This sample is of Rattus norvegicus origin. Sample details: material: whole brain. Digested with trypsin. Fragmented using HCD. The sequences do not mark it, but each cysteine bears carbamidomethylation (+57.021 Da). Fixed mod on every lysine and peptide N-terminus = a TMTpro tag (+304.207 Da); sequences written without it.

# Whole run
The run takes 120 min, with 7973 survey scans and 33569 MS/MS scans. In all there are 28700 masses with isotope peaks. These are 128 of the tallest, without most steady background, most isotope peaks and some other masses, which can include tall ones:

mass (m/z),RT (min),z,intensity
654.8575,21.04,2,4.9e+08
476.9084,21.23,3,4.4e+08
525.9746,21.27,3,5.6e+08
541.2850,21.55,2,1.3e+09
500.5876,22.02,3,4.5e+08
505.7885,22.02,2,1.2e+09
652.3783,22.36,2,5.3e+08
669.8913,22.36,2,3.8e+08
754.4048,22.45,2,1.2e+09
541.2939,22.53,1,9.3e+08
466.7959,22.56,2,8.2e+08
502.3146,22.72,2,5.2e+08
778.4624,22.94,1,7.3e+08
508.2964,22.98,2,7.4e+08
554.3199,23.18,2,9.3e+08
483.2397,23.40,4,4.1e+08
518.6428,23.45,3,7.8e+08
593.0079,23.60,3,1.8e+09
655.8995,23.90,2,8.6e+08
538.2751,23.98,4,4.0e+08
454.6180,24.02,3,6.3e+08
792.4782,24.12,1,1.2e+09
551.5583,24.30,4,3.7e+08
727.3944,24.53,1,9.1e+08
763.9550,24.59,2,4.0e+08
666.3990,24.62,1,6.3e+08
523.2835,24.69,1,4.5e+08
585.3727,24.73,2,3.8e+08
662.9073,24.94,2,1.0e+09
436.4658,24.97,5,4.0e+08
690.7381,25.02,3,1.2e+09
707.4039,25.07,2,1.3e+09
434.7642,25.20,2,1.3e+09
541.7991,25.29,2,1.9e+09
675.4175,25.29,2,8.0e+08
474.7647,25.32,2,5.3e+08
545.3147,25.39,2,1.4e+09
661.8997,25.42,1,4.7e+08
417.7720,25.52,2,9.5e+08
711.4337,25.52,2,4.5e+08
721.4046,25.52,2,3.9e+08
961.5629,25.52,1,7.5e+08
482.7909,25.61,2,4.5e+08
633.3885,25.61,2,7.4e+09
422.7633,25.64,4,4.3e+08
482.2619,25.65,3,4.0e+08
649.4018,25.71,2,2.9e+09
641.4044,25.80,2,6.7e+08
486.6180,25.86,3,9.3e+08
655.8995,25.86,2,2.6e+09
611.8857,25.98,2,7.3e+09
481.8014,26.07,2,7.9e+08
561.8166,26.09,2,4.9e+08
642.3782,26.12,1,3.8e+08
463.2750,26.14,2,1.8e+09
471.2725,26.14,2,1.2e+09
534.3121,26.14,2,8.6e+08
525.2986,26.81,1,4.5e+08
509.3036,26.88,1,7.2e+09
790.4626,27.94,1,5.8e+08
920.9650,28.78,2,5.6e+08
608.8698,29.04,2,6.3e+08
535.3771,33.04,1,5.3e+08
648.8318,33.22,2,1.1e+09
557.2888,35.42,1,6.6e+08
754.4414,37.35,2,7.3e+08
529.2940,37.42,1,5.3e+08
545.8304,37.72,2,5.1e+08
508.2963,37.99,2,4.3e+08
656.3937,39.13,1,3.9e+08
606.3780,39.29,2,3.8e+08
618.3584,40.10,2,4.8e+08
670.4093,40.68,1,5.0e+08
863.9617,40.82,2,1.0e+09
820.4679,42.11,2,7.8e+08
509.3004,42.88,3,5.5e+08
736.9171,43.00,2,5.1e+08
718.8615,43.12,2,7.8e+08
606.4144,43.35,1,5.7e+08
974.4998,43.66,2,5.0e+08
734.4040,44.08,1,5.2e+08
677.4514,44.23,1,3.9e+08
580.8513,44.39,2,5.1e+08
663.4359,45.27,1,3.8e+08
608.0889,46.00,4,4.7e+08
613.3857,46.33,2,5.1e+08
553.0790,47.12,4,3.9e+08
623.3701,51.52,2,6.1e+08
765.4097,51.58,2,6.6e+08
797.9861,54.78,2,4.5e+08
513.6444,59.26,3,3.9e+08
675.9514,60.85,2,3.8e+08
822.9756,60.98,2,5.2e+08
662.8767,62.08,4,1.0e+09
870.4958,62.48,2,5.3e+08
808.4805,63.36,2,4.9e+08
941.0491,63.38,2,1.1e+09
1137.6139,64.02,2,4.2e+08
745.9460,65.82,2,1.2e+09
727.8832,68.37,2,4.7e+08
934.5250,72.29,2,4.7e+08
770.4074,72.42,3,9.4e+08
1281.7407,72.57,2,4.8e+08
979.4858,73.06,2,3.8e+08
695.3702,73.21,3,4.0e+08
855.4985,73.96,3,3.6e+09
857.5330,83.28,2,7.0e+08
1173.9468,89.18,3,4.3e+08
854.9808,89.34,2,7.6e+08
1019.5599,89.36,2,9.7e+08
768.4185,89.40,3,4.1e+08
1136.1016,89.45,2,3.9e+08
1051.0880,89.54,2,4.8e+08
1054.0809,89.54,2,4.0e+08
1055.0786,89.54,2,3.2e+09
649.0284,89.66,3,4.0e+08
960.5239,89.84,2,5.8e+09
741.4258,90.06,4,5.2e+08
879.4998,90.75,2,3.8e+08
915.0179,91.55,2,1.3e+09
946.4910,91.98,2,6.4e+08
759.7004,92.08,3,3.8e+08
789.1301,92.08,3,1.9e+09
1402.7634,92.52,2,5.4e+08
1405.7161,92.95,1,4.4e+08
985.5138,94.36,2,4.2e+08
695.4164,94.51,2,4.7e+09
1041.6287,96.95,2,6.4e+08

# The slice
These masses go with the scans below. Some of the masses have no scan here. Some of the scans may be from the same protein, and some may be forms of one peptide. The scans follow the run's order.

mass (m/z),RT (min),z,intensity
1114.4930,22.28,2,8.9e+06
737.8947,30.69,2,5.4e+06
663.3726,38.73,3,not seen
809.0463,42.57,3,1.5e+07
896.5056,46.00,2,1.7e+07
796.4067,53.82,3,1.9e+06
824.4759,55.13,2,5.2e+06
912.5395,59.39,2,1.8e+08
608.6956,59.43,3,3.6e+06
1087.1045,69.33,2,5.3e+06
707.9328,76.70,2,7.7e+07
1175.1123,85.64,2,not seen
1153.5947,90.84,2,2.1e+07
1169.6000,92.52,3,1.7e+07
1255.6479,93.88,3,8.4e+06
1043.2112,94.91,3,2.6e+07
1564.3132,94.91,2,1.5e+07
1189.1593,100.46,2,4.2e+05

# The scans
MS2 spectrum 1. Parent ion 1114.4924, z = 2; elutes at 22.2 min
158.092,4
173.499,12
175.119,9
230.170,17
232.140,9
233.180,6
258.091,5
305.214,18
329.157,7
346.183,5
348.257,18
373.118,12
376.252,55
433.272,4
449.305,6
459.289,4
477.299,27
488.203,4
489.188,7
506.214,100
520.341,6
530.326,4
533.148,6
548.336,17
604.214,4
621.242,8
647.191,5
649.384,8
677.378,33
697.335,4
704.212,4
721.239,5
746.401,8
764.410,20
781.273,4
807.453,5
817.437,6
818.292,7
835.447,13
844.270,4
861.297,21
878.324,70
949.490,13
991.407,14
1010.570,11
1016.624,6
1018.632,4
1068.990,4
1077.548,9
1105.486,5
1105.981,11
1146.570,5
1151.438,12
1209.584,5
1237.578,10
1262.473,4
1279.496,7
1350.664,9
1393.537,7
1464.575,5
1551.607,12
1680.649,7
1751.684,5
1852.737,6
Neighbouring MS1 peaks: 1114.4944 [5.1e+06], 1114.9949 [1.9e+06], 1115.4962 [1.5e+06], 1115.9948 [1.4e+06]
Top candidate: ATAESANQCLPCDCNGR [firm, 99%]
Fragment assignments: 175.119 y1+; 232.140 y2+; 346.183 y3+; 506.214 y4+; 621.242 y5+; 781.273 y6+; 878.324 y7+; 991.407 y8+; 1151.438 y9+; 1279.496 y10+; 1393.537 y11+; 1464.575 y12+; 1551.607 y13+; 1680.649 y14+; 1751.684 y15+; 1852.737 y16+; 376.252 b1+; 477.299 b2+; 548.336 b3+; 677.378 b4+; 764.410 b5+; 835.447 b6+; 949.490 b7+; 1077.548 b8+; 1237.578 b9+; 1350.664 b10+; 158.092 y1-NH3+; 329.157 y3-NH3+; 488.203 y4-H2O+; 489.188 y4-NH3+; 604.214 y5-NH3+; 861.297 y7-NH3+; 1262.473 y10-NH3+; 459.289 b2-H2O+; 530.326 b3-H2O+; 746.401 b5-H2O+; 817.437 b6-H2O+; 348.257 a1+; 449.305 a2+; 520.341 a3+; 649.384 a4+; 807.453 a6+; 1209.584 a9+; 1105.486 precursor-H2O++; 1105.981 precursor-NH3++; 258.091 internal PC; 373.118 internal PCD; 533.148 internal PCDC; 647.191 internal PCDCN; 704.212 internal PCDCNG; 305.214 cleaved tag

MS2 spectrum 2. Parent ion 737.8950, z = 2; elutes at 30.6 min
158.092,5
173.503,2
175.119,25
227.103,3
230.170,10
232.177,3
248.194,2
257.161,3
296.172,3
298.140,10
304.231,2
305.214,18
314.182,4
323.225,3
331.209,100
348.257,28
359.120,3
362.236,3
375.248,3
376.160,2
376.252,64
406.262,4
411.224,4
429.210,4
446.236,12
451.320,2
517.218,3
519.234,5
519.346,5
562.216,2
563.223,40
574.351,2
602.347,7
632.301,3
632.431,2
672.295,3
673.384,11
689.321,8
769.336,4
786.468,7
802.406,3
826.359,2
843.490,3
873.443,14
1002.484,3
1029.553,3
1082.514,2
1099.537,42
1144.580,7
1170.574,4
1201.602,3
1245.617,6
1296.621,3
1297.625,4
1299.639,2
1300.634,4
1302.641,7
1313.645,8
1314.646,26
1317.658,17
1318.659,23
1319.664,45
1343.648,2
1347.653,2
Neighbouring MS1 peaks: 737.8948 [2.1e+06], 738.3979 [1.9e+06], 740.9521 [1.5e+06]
Top candidate: APEALGGEDGVR [firm, 99%]
Fragment assignments: 175.119 y1+; 331.209 y3+; 446.236 y4+; 632.301 y6+; 689.321 y7+; 802.406 y8+; 873.443 y9+; 1002.484 y10+; 1099.537 y11+; 376.252 b1+; 602.347 b3+; 673.384 b4+; 786.468 b5+; 843.490 b6+; 1029.553 b8+; 1144.580 b9+; 1201.602 b10+; 158.092 y1-NH3+; 257.161 y2-NH3+; 314.182 y3-NH3+; 429.210 y4-NH3+; 672.295 y7-NH3+; 1082.514 y11-NH3+; 348.257 a1+; 574.351 a3+; 227.103 internal PE; 298.140 internal PEA; 359.120 internal GGED; 411.224 internal PEAL; 305.214 cleaved tag

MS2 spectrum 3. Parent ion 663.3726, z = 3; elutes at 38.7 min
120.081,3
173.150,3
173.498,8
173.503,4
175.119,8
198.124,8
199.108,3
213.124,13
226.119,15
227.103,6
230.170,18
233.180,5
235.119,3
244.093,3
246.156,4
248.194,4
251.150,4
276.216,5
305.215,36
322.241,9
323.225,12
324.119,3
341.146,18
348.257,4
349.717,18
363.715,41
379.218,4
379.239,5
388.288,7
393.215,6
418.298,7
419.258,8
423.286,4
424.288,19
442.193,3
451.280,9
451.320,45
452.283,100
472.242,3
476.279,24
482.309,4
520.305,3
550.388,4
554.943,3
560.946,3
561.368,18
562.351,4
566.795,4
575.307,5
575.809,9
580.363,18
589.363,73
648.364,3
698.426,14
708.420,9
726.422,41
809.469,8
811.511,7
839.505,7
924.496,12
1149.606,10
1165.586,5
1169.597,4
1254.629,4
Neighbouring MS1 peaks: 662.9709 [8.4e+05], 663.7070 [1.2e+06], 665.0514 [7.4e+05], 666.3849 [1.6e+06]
Top candidate: NGLHLPQDTQEK [firm, 99%]
Fragment assignments: 451.320 y1+; 580.363 y2+; 708.420 y3+; 809.469 y4+; 924.496 y5+; 1149.606 y7+; 575.307 y7++; 419.258 b1+; 476.279 b2+; 589.363 b3+; 726.422 b4+; 363.715 b4++; 839.505 b5+; 562.351 y2-H2O+; 566.795 y7-NH3++; 561.368 a3+; 698.426 a4+; 811.511 a5+; 198.124 internal PQ-CO; 226.119 internal PQ; 244.093 internal QD; 251.150 internal LH; 341.146 internal PQD; 442.193 internal PQDT; 305.215 cleaved tag

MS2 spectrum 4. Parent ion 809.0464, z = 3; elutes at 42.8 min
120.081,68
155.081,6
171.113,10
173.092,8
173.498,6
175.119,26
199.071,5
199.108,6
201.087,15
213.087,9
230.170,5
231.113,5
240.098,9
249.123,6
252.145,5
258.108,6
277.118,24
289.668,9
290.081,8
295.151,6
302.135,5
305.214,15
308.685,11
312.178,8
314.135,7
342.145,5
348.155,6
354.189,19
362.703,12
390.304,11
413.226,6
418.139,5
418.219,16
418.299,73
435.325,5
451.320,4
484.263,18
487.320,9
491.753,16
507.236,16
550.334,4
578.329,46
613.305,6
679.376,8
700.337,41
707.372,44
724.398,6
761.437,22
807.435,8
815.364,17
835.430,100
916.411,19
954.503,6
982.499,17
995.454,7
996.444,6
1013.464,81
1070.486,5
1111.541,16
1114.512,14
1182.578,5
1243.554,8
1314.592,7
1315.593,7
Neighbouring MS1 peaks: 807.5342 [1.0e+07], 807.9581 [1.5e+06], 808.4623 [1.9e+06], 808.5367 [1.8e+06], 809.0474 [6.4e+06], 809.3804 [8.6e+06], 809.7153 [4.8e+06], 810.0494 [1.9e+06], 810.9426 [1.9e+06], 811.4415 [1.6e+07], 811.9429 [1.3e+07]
Top candidate: ICEQFEAETPTDSEATHR [firm, 99%]
Fragment assignments: 175.119 y1+; 312.178 y2+; 413.226 y3+; 484.263 y4+; 613.305 y5+; 700.337 y6+; 815.364 y7+; 916.411 y8+; 1013.464 y9+; 507.236 y9++; 1114.512 y10+; 1243.554 y11+; 1314.592 y12+; 418.299 b1+; 578.329 b2+; 707.372 b3+; 835.430 b4+; 982.499 b5+; 1111.541 b6+; 1182.578 b7+; 295.151 y2-NH3+; 995.454 y9-H2O+; 996.444 y9-NH3+; 390.304 a1+; 550.334 a2+; 679.376 a3+; 807.435 a4+; 954.503 a5+; 155.081 internal AT-H2O; 171.113 internal TP-CO; 173.092 internal AT; 199.108 internal TP; 201.087 internal EA; 240.098 internal EQ-H2O; 249.123 internal FE-CO; 258.108 internal EQ; 277.118 internal FE; 290.081 internal CE; 302.135 internal AET; 314.135 internal PTD; 348.155 internal FEA; 418.139 internal CEQ; 120.081 immonium F; 305.214 cleaved tag; 1315.593 y12+ isotope

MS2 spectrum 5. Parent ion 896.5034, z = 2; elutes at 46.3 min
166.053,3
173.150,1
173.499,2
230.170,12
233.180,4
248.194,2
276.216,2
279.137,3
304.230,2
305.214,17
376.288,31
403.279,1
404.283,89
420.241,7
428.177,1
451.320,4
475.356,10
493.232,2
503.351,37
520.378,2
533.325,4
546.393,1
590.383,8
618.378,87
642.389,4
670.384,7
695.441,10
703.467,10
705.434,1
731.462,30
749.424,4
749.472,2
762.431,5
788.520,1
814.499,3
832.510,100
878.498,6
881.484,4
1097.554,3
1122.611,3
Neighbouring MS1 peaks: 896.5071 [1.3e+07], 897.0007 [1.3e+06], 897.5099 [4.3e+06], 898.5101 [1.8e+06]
Top candidate: DLHPNTDPFK [good, 90%]
Fragment assignments: 451.320 y1+; 695.441 y3+; 1122.611 y7+; 420.241 b1+; 533.325 b2+; 670.384 b3+; 881.484 b5+; 1097.554 b7+; 749.424 b4-H2O+; 642.389 a3+; 305.214 cleaved tag

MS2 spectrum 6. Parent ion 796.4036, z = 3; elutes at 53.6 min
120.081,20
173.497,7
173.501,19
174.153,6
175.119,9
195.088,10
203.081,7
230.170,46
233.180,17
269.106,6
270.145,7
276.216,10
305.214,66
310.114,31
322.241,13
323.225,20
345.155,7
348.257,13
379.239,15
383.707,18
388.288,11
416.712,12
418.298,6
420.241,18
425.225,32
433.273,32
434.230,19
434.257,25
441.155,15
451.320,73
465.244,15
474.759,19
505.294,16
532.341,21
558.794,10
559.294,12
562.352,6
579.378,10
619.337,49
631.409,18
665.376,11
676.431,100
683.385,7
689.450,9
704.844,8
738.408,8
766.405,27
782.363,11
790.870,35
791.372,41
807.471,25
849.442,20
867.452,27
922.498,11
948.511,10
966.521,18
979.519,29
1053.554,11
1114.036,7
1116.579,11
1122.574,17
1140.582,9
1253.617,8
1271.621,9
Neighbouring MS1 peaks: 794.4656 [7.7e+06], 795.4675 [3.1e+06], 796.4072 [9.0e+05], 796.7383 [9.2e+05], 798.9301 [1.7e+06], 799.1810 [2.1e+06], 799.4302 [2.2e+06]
Top candidate: EANFTVSSMHGDMPQK [firm, 99%]
Fragment assignments: 451.320 y1+; 579.378 y2+; 676.431 y3+; 807.471 y4+; 922.498 y5+; 979.519 y6+; 1116.579 y7+; 558.794 y7++; 434.257 b1+; 505.294 b2+; 619.337 b3+; 766.405 b4+; 867.452 b5+; 966.521 b6+; 1053.554 b7+; 1140.582 b8+; 1271.621 b9+; 704.844 b10++; 790.870 b12++; 562.352 y2-NH3+; 849.442 b5-H2O+; 948.511 b6-H2O+; 1122.574 b8-H2O+; 1253.617 b9-H2O+; 782.363 b12-NH3++; 738.408 a4+; 195.088 internal HG; 269.106 internal MH; 310.114 internal HGD; 441.155 internal MHGD; 120.081 immonium F; 305.214 cleaved tag; 559.294 y7++ isotope; 791.372 b12++ isotope

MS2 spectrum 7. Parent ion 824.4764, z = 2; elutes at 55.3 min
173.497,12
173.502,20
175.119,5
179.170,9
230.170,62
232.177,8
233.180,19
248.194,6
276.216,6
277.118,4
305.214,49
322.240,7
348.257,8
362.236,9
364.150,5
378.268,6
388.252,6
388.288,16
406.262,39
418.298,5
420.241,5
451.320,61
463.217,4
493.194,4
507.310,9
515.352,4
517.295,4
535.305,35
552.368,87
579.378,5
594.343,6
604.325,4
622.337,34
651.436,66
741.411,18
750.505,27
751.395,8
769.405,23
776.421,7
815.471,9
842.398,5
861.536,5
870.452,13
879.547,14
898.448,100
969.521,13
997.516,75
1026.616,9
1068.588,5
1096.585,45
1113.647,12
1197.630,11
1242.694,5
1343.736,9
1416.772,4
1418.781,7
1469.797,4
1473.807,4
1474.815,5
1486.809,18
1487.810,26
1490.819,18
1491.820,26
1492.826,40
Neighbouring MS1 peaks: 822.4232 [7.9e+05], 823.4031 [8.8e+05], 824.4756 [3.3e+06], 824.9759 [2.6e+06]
Top candidate: TESFEVVTK [firm, 99%]
Fragment assignments: 451.320 y1+; 552.368 y2+; 651.436 y3+; 750.505 y4+; 879.547 y5+; 1026.616 y6+; 1113.647 y7+; 1242.694 y8+; 406.262 b1+; 535.305 b2+; 622.337 b3+; 769.405 b4+; 898.448 b5+; 997.516 b6+; 1096.585 b7+; 1197.630 b8+; 861.536 y5-H2O+; 517.295 b2-H2O+; 604.325 b3-H2O+; 751.395 b4-H2O+; 378.268 a1+; 507.310 a2+; 594.343 a3+; 741.411 a4+; 870.452 a5+; 969.521 a6+; 1068.588 a7+; 815.471 precursor-H2O++; 277.118 internal FE; 364.150 internal ESF; 463.217 internal SFEV; 493.194 internal ESFE; 305.214 cleaved tag

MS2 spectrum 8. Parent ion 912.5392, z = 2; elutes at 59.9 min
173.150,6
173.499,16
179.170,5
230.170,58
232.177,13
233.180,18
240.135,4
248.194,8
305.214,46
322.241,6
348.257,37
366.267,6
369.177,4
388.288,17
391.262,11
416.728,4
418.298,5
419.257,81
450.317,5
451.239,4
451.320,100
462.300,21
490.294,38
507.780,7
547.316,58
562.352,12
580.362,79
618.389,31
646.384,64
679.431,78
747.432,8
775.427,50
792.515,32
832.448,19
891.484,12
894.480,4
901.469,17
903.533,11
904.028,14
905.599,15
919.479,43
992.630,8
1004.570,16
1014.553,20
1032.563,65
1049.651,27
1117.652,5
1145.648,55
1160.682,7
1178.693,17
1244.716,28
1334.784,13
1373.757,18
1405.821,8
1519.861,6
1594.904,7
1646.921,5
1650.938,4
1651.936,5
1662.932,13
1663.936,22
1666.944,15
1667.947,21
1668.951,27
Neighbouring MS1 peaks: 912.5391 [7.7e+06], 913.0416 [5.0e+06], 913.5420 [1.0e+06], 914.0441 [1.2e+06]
Top candidate: NAGVEGSLIVEK [firm, 99%]
Fragment assignments: 451.320 y1+; 580.362 y2+; 679.431 y3+; 792.515 y4+; 905.599 y5+; 992.630 y6+; 1049.651 y7+; 1178.693 y8+; 1334.784 y10+; 1405.821 y11+; 419.257 b1+; 490.294 b2+; 547.316 b3+; 646.384 b4+; 775.427 b5+; 832.448 b6+; 919.479 b7+; 1032.563 b8+; 1145.648 b9+; 1244.716 b10+; 1373.757 b11+; 562.352 y2-H2O+; 1160.682 y8-H2O+; 901.469 b7-H2O+; 1014.553 b8-H2O+; 391.262 a1+; 462.300 a2+; 618.389 a4+; 747.432 a5+; 891.484 a7+; 1004.570 a8+; 1117.652 a9+; 903.533 precursor-H2O++; 904.028 precursor-NH3++; 305.214 cleaved tag

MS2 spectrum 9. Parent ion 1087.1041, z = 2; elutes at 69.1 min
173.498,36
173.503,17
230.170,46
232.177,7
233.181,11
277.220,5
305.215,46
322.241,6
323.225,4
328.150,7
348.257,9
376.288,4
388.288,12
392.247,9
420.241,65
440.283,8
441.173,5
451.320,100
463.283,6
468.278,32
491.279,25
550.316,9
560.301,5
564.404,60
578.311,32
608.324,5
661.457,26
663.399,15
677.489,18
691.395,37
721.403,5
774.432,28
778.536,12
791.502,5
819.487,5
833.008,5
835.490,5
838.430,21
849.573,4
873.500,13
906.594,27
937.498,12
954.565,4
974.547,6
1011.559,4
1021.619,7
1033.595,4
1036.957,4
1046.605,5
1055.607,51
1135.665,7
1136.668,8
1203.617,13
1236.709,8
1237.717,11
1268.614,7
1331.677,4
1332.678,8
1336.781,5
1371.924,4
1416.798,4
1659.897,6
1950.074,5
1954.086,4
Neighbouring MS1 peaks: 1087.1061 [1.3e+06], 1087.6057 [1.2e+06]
Top candidate: DASLM(ox)VTNDGATILK [firm, 99%]
Fragment assignments: 451.320 y1+; 564.404 y2+; 677.489 y3+; 778.536 y4+; 849.573 y5+; 906.594 y6+; 1021.619 y7+; 1135.665 y8+; 1236.709 y9+; 420.241 b1+; 491.279 b2+; 578.311 b3+; 691.395 b4+; 838.430 b5+; 937.498 b6+; 560.301 b3-H2O+; 774.432 b5-CH4SO+; 873.500 b6-CH4SO+; 974.547 b7-CH4SO+; 1203.617 b9-CH4SO+; 1331.677 b11-CH4SO+; 392.247 a1+; 463.283 a2+; 550.316 a3+; 663.399 a4+; 305.215 cleaved tag; 1136.668 y8+ isotope; 1237.717 y9+ isotope

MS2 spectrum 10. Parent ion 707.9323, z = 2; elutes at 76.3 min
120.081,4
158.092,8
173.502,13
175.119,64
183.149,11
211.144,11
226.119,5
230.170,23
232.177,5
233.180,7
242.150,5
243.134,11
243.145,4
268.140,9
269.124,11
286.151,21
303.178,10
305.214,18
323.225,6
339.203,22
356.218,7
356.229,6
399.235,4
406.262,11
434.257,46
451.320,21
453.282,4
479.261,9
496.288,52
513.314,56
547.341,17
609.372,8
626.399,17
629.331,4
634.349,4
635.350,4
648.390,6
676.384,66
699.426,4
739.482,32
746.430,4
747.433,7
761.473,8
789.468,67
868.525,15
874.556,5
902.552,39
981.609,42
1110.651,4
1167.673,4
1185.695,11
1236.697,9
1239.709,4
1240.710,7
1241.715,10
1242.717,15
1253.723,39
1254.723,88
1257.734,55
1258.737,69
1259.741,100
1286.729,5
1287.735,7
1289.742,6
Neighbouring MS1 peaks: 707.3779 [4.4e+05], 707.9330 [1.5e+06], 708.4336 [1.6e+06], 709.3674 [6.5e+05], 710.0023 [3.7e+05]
Top candidate: ELEIIPLQR [firm, 99%]
Fragment assignments: 175.119 y1+; 303.178 y2+; 513.314 y4+; 626.399 y5+; 739.482 y6+; 868.525 y7+; 981.609 y8+; 434.257 b1+; 547.341 b2+; 676.384 b3+; 789.468 b4+; 902.552 b5+; 158.092 y1-NH3+; 286.151 y2-NH3+; 399.235 y3-NH3+; 496.288 y4-NH3+; 609.372 y5-NH3+; 406.262 a1+; 648.390 a3+; 761.473 a4+; 874.556 a5+; 699.426 precursor-NH3++; 183.149 internal IP-CO; 211.144 internal IP; 242.150 internal LQ; 243.134 internal LE; 339.203 internal PLQ; 356.218 internal LEI; 305.214 cleaved tag

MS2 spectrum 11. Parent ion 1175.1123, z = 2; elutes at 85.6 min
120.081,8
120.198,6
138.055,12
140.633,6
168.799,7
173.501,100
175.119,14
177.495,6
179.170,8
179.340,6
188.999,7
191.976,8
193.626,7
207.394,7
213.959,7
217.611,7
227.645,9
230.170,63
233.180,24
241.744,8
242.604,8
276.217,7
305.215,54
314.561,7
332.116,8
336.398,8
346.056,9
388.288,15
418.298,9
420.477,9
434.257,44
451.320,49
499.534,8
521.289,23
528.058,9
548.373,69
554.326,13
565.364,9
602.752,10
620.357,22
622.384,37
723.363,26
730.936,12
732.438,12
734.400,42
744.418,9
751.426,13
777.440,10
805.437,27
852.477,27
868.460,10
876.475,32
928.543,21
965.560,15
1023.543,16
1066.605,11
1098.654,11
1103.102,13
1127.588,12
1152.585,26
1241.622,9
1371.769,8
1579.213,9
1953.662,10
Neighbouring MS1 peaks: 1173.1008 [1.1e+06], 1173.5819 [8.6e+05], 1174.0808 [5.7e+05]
Top candidate: ESVNAAFEMTLTEGNK [firm, 99%]
Fragment assignments: 451.320 y1+; 565.364 y2+; 622.384 y3+; 751.426 y4+; 852.477 y5+; 965.560 y6+; 1066.605 y7+; 434.257 b1+; 521.289 b2+; 620.357 b3+; 734.400 b4+; 805.437 b5+; 876.475 b6+; 1023.543 b7+; 1152.585 b8+; 777.440 a5+; 120.081 immonium F; 305.215 cleaved tag

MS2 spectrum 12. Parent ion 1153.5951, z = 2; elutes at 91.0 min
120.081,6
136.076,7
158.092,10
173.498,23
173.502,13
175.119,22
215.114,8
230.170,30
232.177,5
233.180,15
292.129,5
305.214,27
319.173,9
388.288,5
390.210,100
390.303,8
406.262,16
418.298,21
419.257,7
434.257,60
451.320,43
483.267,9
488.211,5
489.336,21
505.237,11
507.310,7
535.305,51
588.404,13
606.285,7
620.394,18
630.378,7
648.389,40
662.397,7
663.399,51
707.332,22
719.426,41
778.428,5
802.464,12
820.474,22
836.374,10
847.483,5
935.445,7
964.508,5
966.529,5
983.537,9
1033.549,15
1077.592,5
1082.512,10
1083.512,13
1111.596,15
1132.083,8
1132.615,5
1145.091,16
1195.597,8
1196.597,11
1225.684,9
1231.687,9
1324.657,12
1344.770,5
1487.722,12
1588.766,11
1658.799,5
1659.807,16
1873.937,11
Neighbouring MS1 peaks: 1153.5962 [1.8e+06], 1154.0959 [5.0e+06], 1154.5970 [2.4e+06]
Top candidate: ETIATYQLFVETTDASGR [firm, 99%]
Fragment assignments: 175.119 y1+; 319.173 y3+; 390.210 y4+; 505.237 y5+; 606.285 y6+; 707.332 y7+; 836.374 y8+; 935.445 y9+; 1082.512 y10+; 1195.597 y11+; 1658.799 y15+; 434.257 b1+; 535.305 b2+; 648.389 b3+; 719.426 b4+; 820.474 b5+; 983.537 b6+; 1111.596 b7+; 158.092 y1-NH3+; 215.114 y2-NH3+; 488.211 y5-NH3+; 630.378 b3-H2O+; 802.464 b5-H2O+; 406.262 a1+; 507.310 a2+; 620.394 a3+; 1145.091 precursor-NH3++; 292.129 internal YQ; 120.081 immonium F; 136.076 immonium Y; 305.214 cleaved tag; 1083.512 y10+ isotope; 1196.597 y11+ isotope

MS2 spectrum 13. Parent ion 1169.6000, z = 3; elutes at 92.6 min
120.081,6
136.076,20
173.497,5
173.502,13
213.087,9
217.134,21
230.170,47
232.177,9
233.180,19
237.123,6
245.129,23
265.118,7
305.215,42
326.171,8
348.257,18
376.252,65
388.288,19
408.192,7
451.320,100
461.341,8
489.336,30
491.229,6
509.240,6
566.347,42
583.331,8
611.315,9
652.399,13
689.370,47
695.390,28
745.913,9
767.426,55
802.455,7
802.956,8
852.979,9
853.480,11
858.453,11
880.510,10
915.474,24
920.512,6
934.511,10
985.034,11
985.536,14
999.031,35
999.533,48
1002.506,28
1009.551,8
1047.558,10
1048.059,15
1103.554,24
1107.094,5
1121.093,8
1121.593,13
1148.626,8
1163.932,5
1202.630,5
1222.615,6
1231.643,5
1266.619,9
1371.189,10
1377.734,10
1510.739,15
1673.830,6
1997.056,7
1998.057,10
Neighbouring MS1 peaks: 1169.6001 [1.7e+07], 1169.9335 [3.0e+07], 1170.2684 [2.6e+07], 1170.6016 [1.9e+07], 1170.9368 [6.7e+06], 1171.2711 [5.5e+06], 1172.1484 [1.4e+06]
Top candidate: AIYDIERPDLITYEPFYTSGYEDK [firm, 99%]
Fragment assignments: 451.320 y1+; 566.347 y2+; 695.390 y3+; 858.453 y4+; 915.474 y5+; 1002.506 y6+; 1103.554 y7+; 1266.619 y8+; 1510.739 y10+; 376.252 b1+; 489.336 b2+; 652.399 b3+; 767.426 b4+; 880.510 b5+; 1009.551 b6+; 583.331 b7++; 1377.734 b9+; 689.370 b9++; 745.913 b10++; 802.455 b11++; 852.979 b12++; 934.511 b13++; 1997.056 b14+; 999.031 b14++; 1047.558 b15++; 1121.093 b16++; 1202.630 b17++; 1148.626 b7-NH3+; 348.257 a1+; 461.341 a2+; 1163.932 precursor-NH3+++; 213.087 internal PD; 217.134 internal PF-CO; 237.123 internal TY-CO; 245.129 internal PF; 265.118 internal TY; 326.171 internal PDL; 408.192 internal PFY; 509.240 internal PFYT; 120.081 immonium F; 136.076 immonium Y; 305.215 cleaved tag; 802.956 b11++ isotope; 853.480 b12++ isotope; 999.533 b14++ isotope; 1048.059 b15++ isotope; 1121.593 b16++ isotope; 1998.057 b14+ isotope

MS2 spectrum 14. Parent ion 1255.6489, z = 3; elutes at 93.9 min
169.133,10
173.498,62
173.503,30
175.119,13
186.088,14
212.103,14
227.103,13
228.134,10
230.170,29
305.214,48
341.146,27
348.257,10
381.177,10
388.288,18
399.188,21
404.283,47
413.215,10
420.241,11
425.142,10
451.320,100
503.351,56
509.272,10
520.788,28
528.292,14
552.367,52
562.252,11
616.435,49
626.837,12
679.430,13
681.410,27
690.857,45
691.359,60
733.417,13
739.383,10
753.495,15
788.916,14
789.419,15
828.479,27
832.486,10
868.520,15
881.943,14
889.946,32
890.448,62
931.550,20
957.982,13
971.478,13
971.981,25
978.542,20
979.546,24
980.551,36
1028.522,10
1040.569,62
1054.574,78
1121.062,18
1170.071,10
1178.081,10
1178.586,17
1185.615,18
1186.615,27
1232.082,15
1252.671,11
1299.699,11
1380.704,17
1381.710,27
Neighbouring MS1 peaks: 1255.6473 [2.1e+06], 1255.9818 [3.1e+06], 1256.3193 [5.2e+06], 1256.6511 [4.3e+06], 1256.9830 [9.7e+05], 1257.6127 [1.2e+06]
Top candidate: VVLHDGDPNEPVSDYINANIIMPEFETK [firm, 99%]
Fragment assignments: 451.320 y1+; 552.367 y2+; 681.410 y3+; 828.479 y4+; 1054.574 y6+; 1185.615 y7+; 404.283 b1+; 503.351 b2+; 616.435 b3+; 753.495 b4+; 868.520 b5+; 1040.569 b7+; 520.788 b7++; 1380.704 b10+; 690.857 b10++; 739.383 b11++; 788.916 b12++; 889.946 b14++; 971.478 b15++; 186.088 internal NA; 212.103 internal PN; 227.103 internal EP; 228.134 internal IN; 341.146 internal PNE; 399.188 internal PVSD; 413.215 internal INAN; 425.142 internal HDGD; 562.252 internal PVSDY; 305.214 cleaved tag; 691.359 b10++ isotope; 789.419 b12++ isotope; 890.448 b14++ isotope; 971.981 b15++ isotope; 1381.710 b10+ isotope

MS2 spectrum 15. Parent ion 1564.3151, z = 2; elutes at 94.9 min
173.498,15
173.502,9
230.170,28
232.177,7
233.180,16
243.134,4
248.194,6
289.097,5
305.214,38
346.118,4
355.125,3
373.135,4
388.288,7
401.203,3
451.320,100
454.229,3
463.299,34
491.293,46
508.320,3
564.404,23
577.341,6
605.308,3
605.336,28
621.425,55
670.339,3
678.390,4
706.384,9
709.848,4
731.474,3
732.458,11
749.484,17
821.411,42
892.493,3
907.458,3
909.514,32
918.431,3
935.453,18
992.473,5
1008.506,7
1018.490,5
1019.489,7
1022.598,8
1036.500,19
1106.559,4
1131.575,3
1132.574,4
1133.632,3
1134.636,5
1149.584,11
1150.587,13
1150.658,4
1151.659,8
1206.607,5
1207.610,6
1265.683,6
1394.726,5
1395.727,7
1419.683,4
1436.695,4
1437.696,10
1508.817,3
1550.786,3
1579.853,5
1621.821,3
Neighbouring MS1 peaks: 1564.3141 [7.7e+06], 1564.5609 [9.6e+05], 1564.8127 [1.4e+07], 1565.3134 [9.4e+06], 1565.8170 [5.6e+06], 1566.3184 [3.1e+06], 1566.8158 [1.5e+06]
Top candidate: WNTDNTLGTEIAIEDQICQGLK [firm, 99%]
Fragment assignments: 451.320 y1+; 564.404 y2+; 621.425 y3+; 749.484 y4+; 909.514 y5+; 1022.598 y6+; 1150.658 y7+; 1265.683 y8+; 1394.726 y9+; 491.293 b1+; 605.336 b2+; 706.384 b3+; 821.411 b4+; 935.453 b5+; 1036.500 b6+; 1149.584 b7+; 1206.607 b8+; 1436.695 b10+; 731.474 y4-H2O+; 732.458 y4-NH3+; 892.493 y5-NH3+; 1133.632 y7-NH3+; 918.431 b5-NH3+; 1018.490 b6-H2O+; 1131.575 b7-H2O+; 463.299 a1+; 577.341 a2+; 678.390 a3+; 907.458 a5+; 1008.506 a6+; 243.134 internal EI; 289.097 internal CQ; 346.118 internal CQG; 355.125 internal EDQ-H2O; 373.135 internal EDQ; 401.203 internal LGTE; 305.214 cleaved tag; 1132.574 b7-H2O+ isotope; 1150.587 b7+ isotope; 1207.610 b8+ isotope; 1395.727 y9+ isotope

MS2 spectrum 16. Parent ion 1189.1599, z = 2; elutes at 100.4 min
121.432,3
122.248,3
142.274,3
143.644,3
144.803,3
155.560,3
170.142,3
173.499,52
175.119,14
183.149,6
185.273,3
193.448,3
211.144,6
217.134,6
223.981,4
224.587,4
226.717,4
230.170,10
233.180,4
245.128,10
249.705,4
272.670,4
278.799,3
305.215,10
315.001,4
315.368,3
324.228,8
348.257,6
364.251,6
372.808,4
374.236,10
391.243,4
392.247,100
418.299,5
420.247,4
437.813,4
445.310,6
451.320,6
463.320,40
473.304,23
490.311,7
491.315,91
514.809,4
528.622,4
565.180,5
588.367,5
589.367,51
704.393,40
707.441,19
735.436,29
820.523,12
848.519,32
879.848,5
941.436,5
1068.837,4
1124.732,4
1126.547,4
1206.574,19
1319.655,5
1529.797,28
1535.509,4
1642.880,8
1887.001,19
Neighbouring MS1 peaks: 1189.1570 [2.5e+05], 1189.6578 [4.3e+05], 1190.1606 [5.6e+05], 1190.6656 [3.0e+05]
Top candidate: SVPFLPLLGGCIDDTILSR [firm, 99%]
Fragment assignments: 175.119 y1+; 589.367 y5+; 704.393 y6+; 1206.574 y11+; 1319.655 y12+; 1529.797 y14+; 1642.880 y15+; 1887.001 y17+; 392.247 b1+; 491.315 b2+; 588.367 b3+; 735.436 b4+; 848.519 b5+; 473.304 b2-H2O+; 364.251 a1+; 463.320 a2+; 707.441 a4+; 820.523 a5+; 183.149 internal LP-CO; 211.144 internal LP; 217.134 internal PF-CO; 245.128 internal PF; 324.228 internal LPL; 305.215 cleaved tag

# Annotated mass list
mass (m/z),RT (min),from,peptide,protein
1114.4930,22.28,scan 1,ATAESANQCLPCDCNGR,Lamc1
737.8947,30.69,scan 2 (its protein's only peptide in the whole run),APEALGGEDGVR,Aspartate dehydrogenase domain-containing protein (A6JAP0) (rests on one peptide)
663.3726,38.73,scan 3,NGLHLPQDTQEK,Thop1
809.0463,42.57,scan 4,ICEQFEAETPTDSEATHR,Pex19
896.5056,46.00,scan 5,DLHPNTDPFK,Cdh13
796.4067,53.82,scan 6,EANFTVSSMHGDMPQK,Eif4a3
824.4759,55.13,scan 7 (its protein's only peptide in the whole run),TESFEVVTK,Cldnd1 (rests on one peptide)
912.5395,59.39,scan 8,NAGVEGSLIVEK,Hspd1
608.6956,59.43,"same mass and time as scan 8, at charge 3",NAGVEGSLIVEK,Hspd1
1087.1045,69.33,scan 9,DASLM(ox)VTNDGATILK,Cct2
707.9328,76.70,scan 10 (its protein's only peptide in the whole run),ELEIIPLQR,Impa1 (rests on one peptide)
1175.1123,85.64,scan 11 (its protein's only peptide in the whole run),ESVNAAFEMTLTEGNK,Echs1 (rests on one peptide)
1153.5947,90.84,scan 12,ETIATYQLFVETTDASGR,Cdh13
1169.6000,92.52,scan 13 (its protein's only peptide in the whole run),AIYDIERPDLITYEPFYTSGYEDK,Ablim1 (rests on one peptide)
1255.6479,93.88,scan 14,VVLHDGDPNEPVSDYINANIIMPEFETK,Ptpn11
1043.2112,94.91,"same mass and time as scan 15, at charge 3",WNTDNTLGTEIAIEDQICQGLK,Vdac2
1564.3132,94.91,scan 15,WNTDNTLGTEIAIEDQICQGLK,Vdac2
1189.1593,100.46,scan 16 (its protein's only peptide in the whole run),SVPFLPLLGGCIDDTILSR,Mrpl10 (rests on one peptide)

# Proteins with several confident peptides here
- Scans 5 and 12: 2 peptides of Cadherin-13 (Cdh13, F1M7X3). These scans cover residues 236-253 and 640-649 of its 744 residues.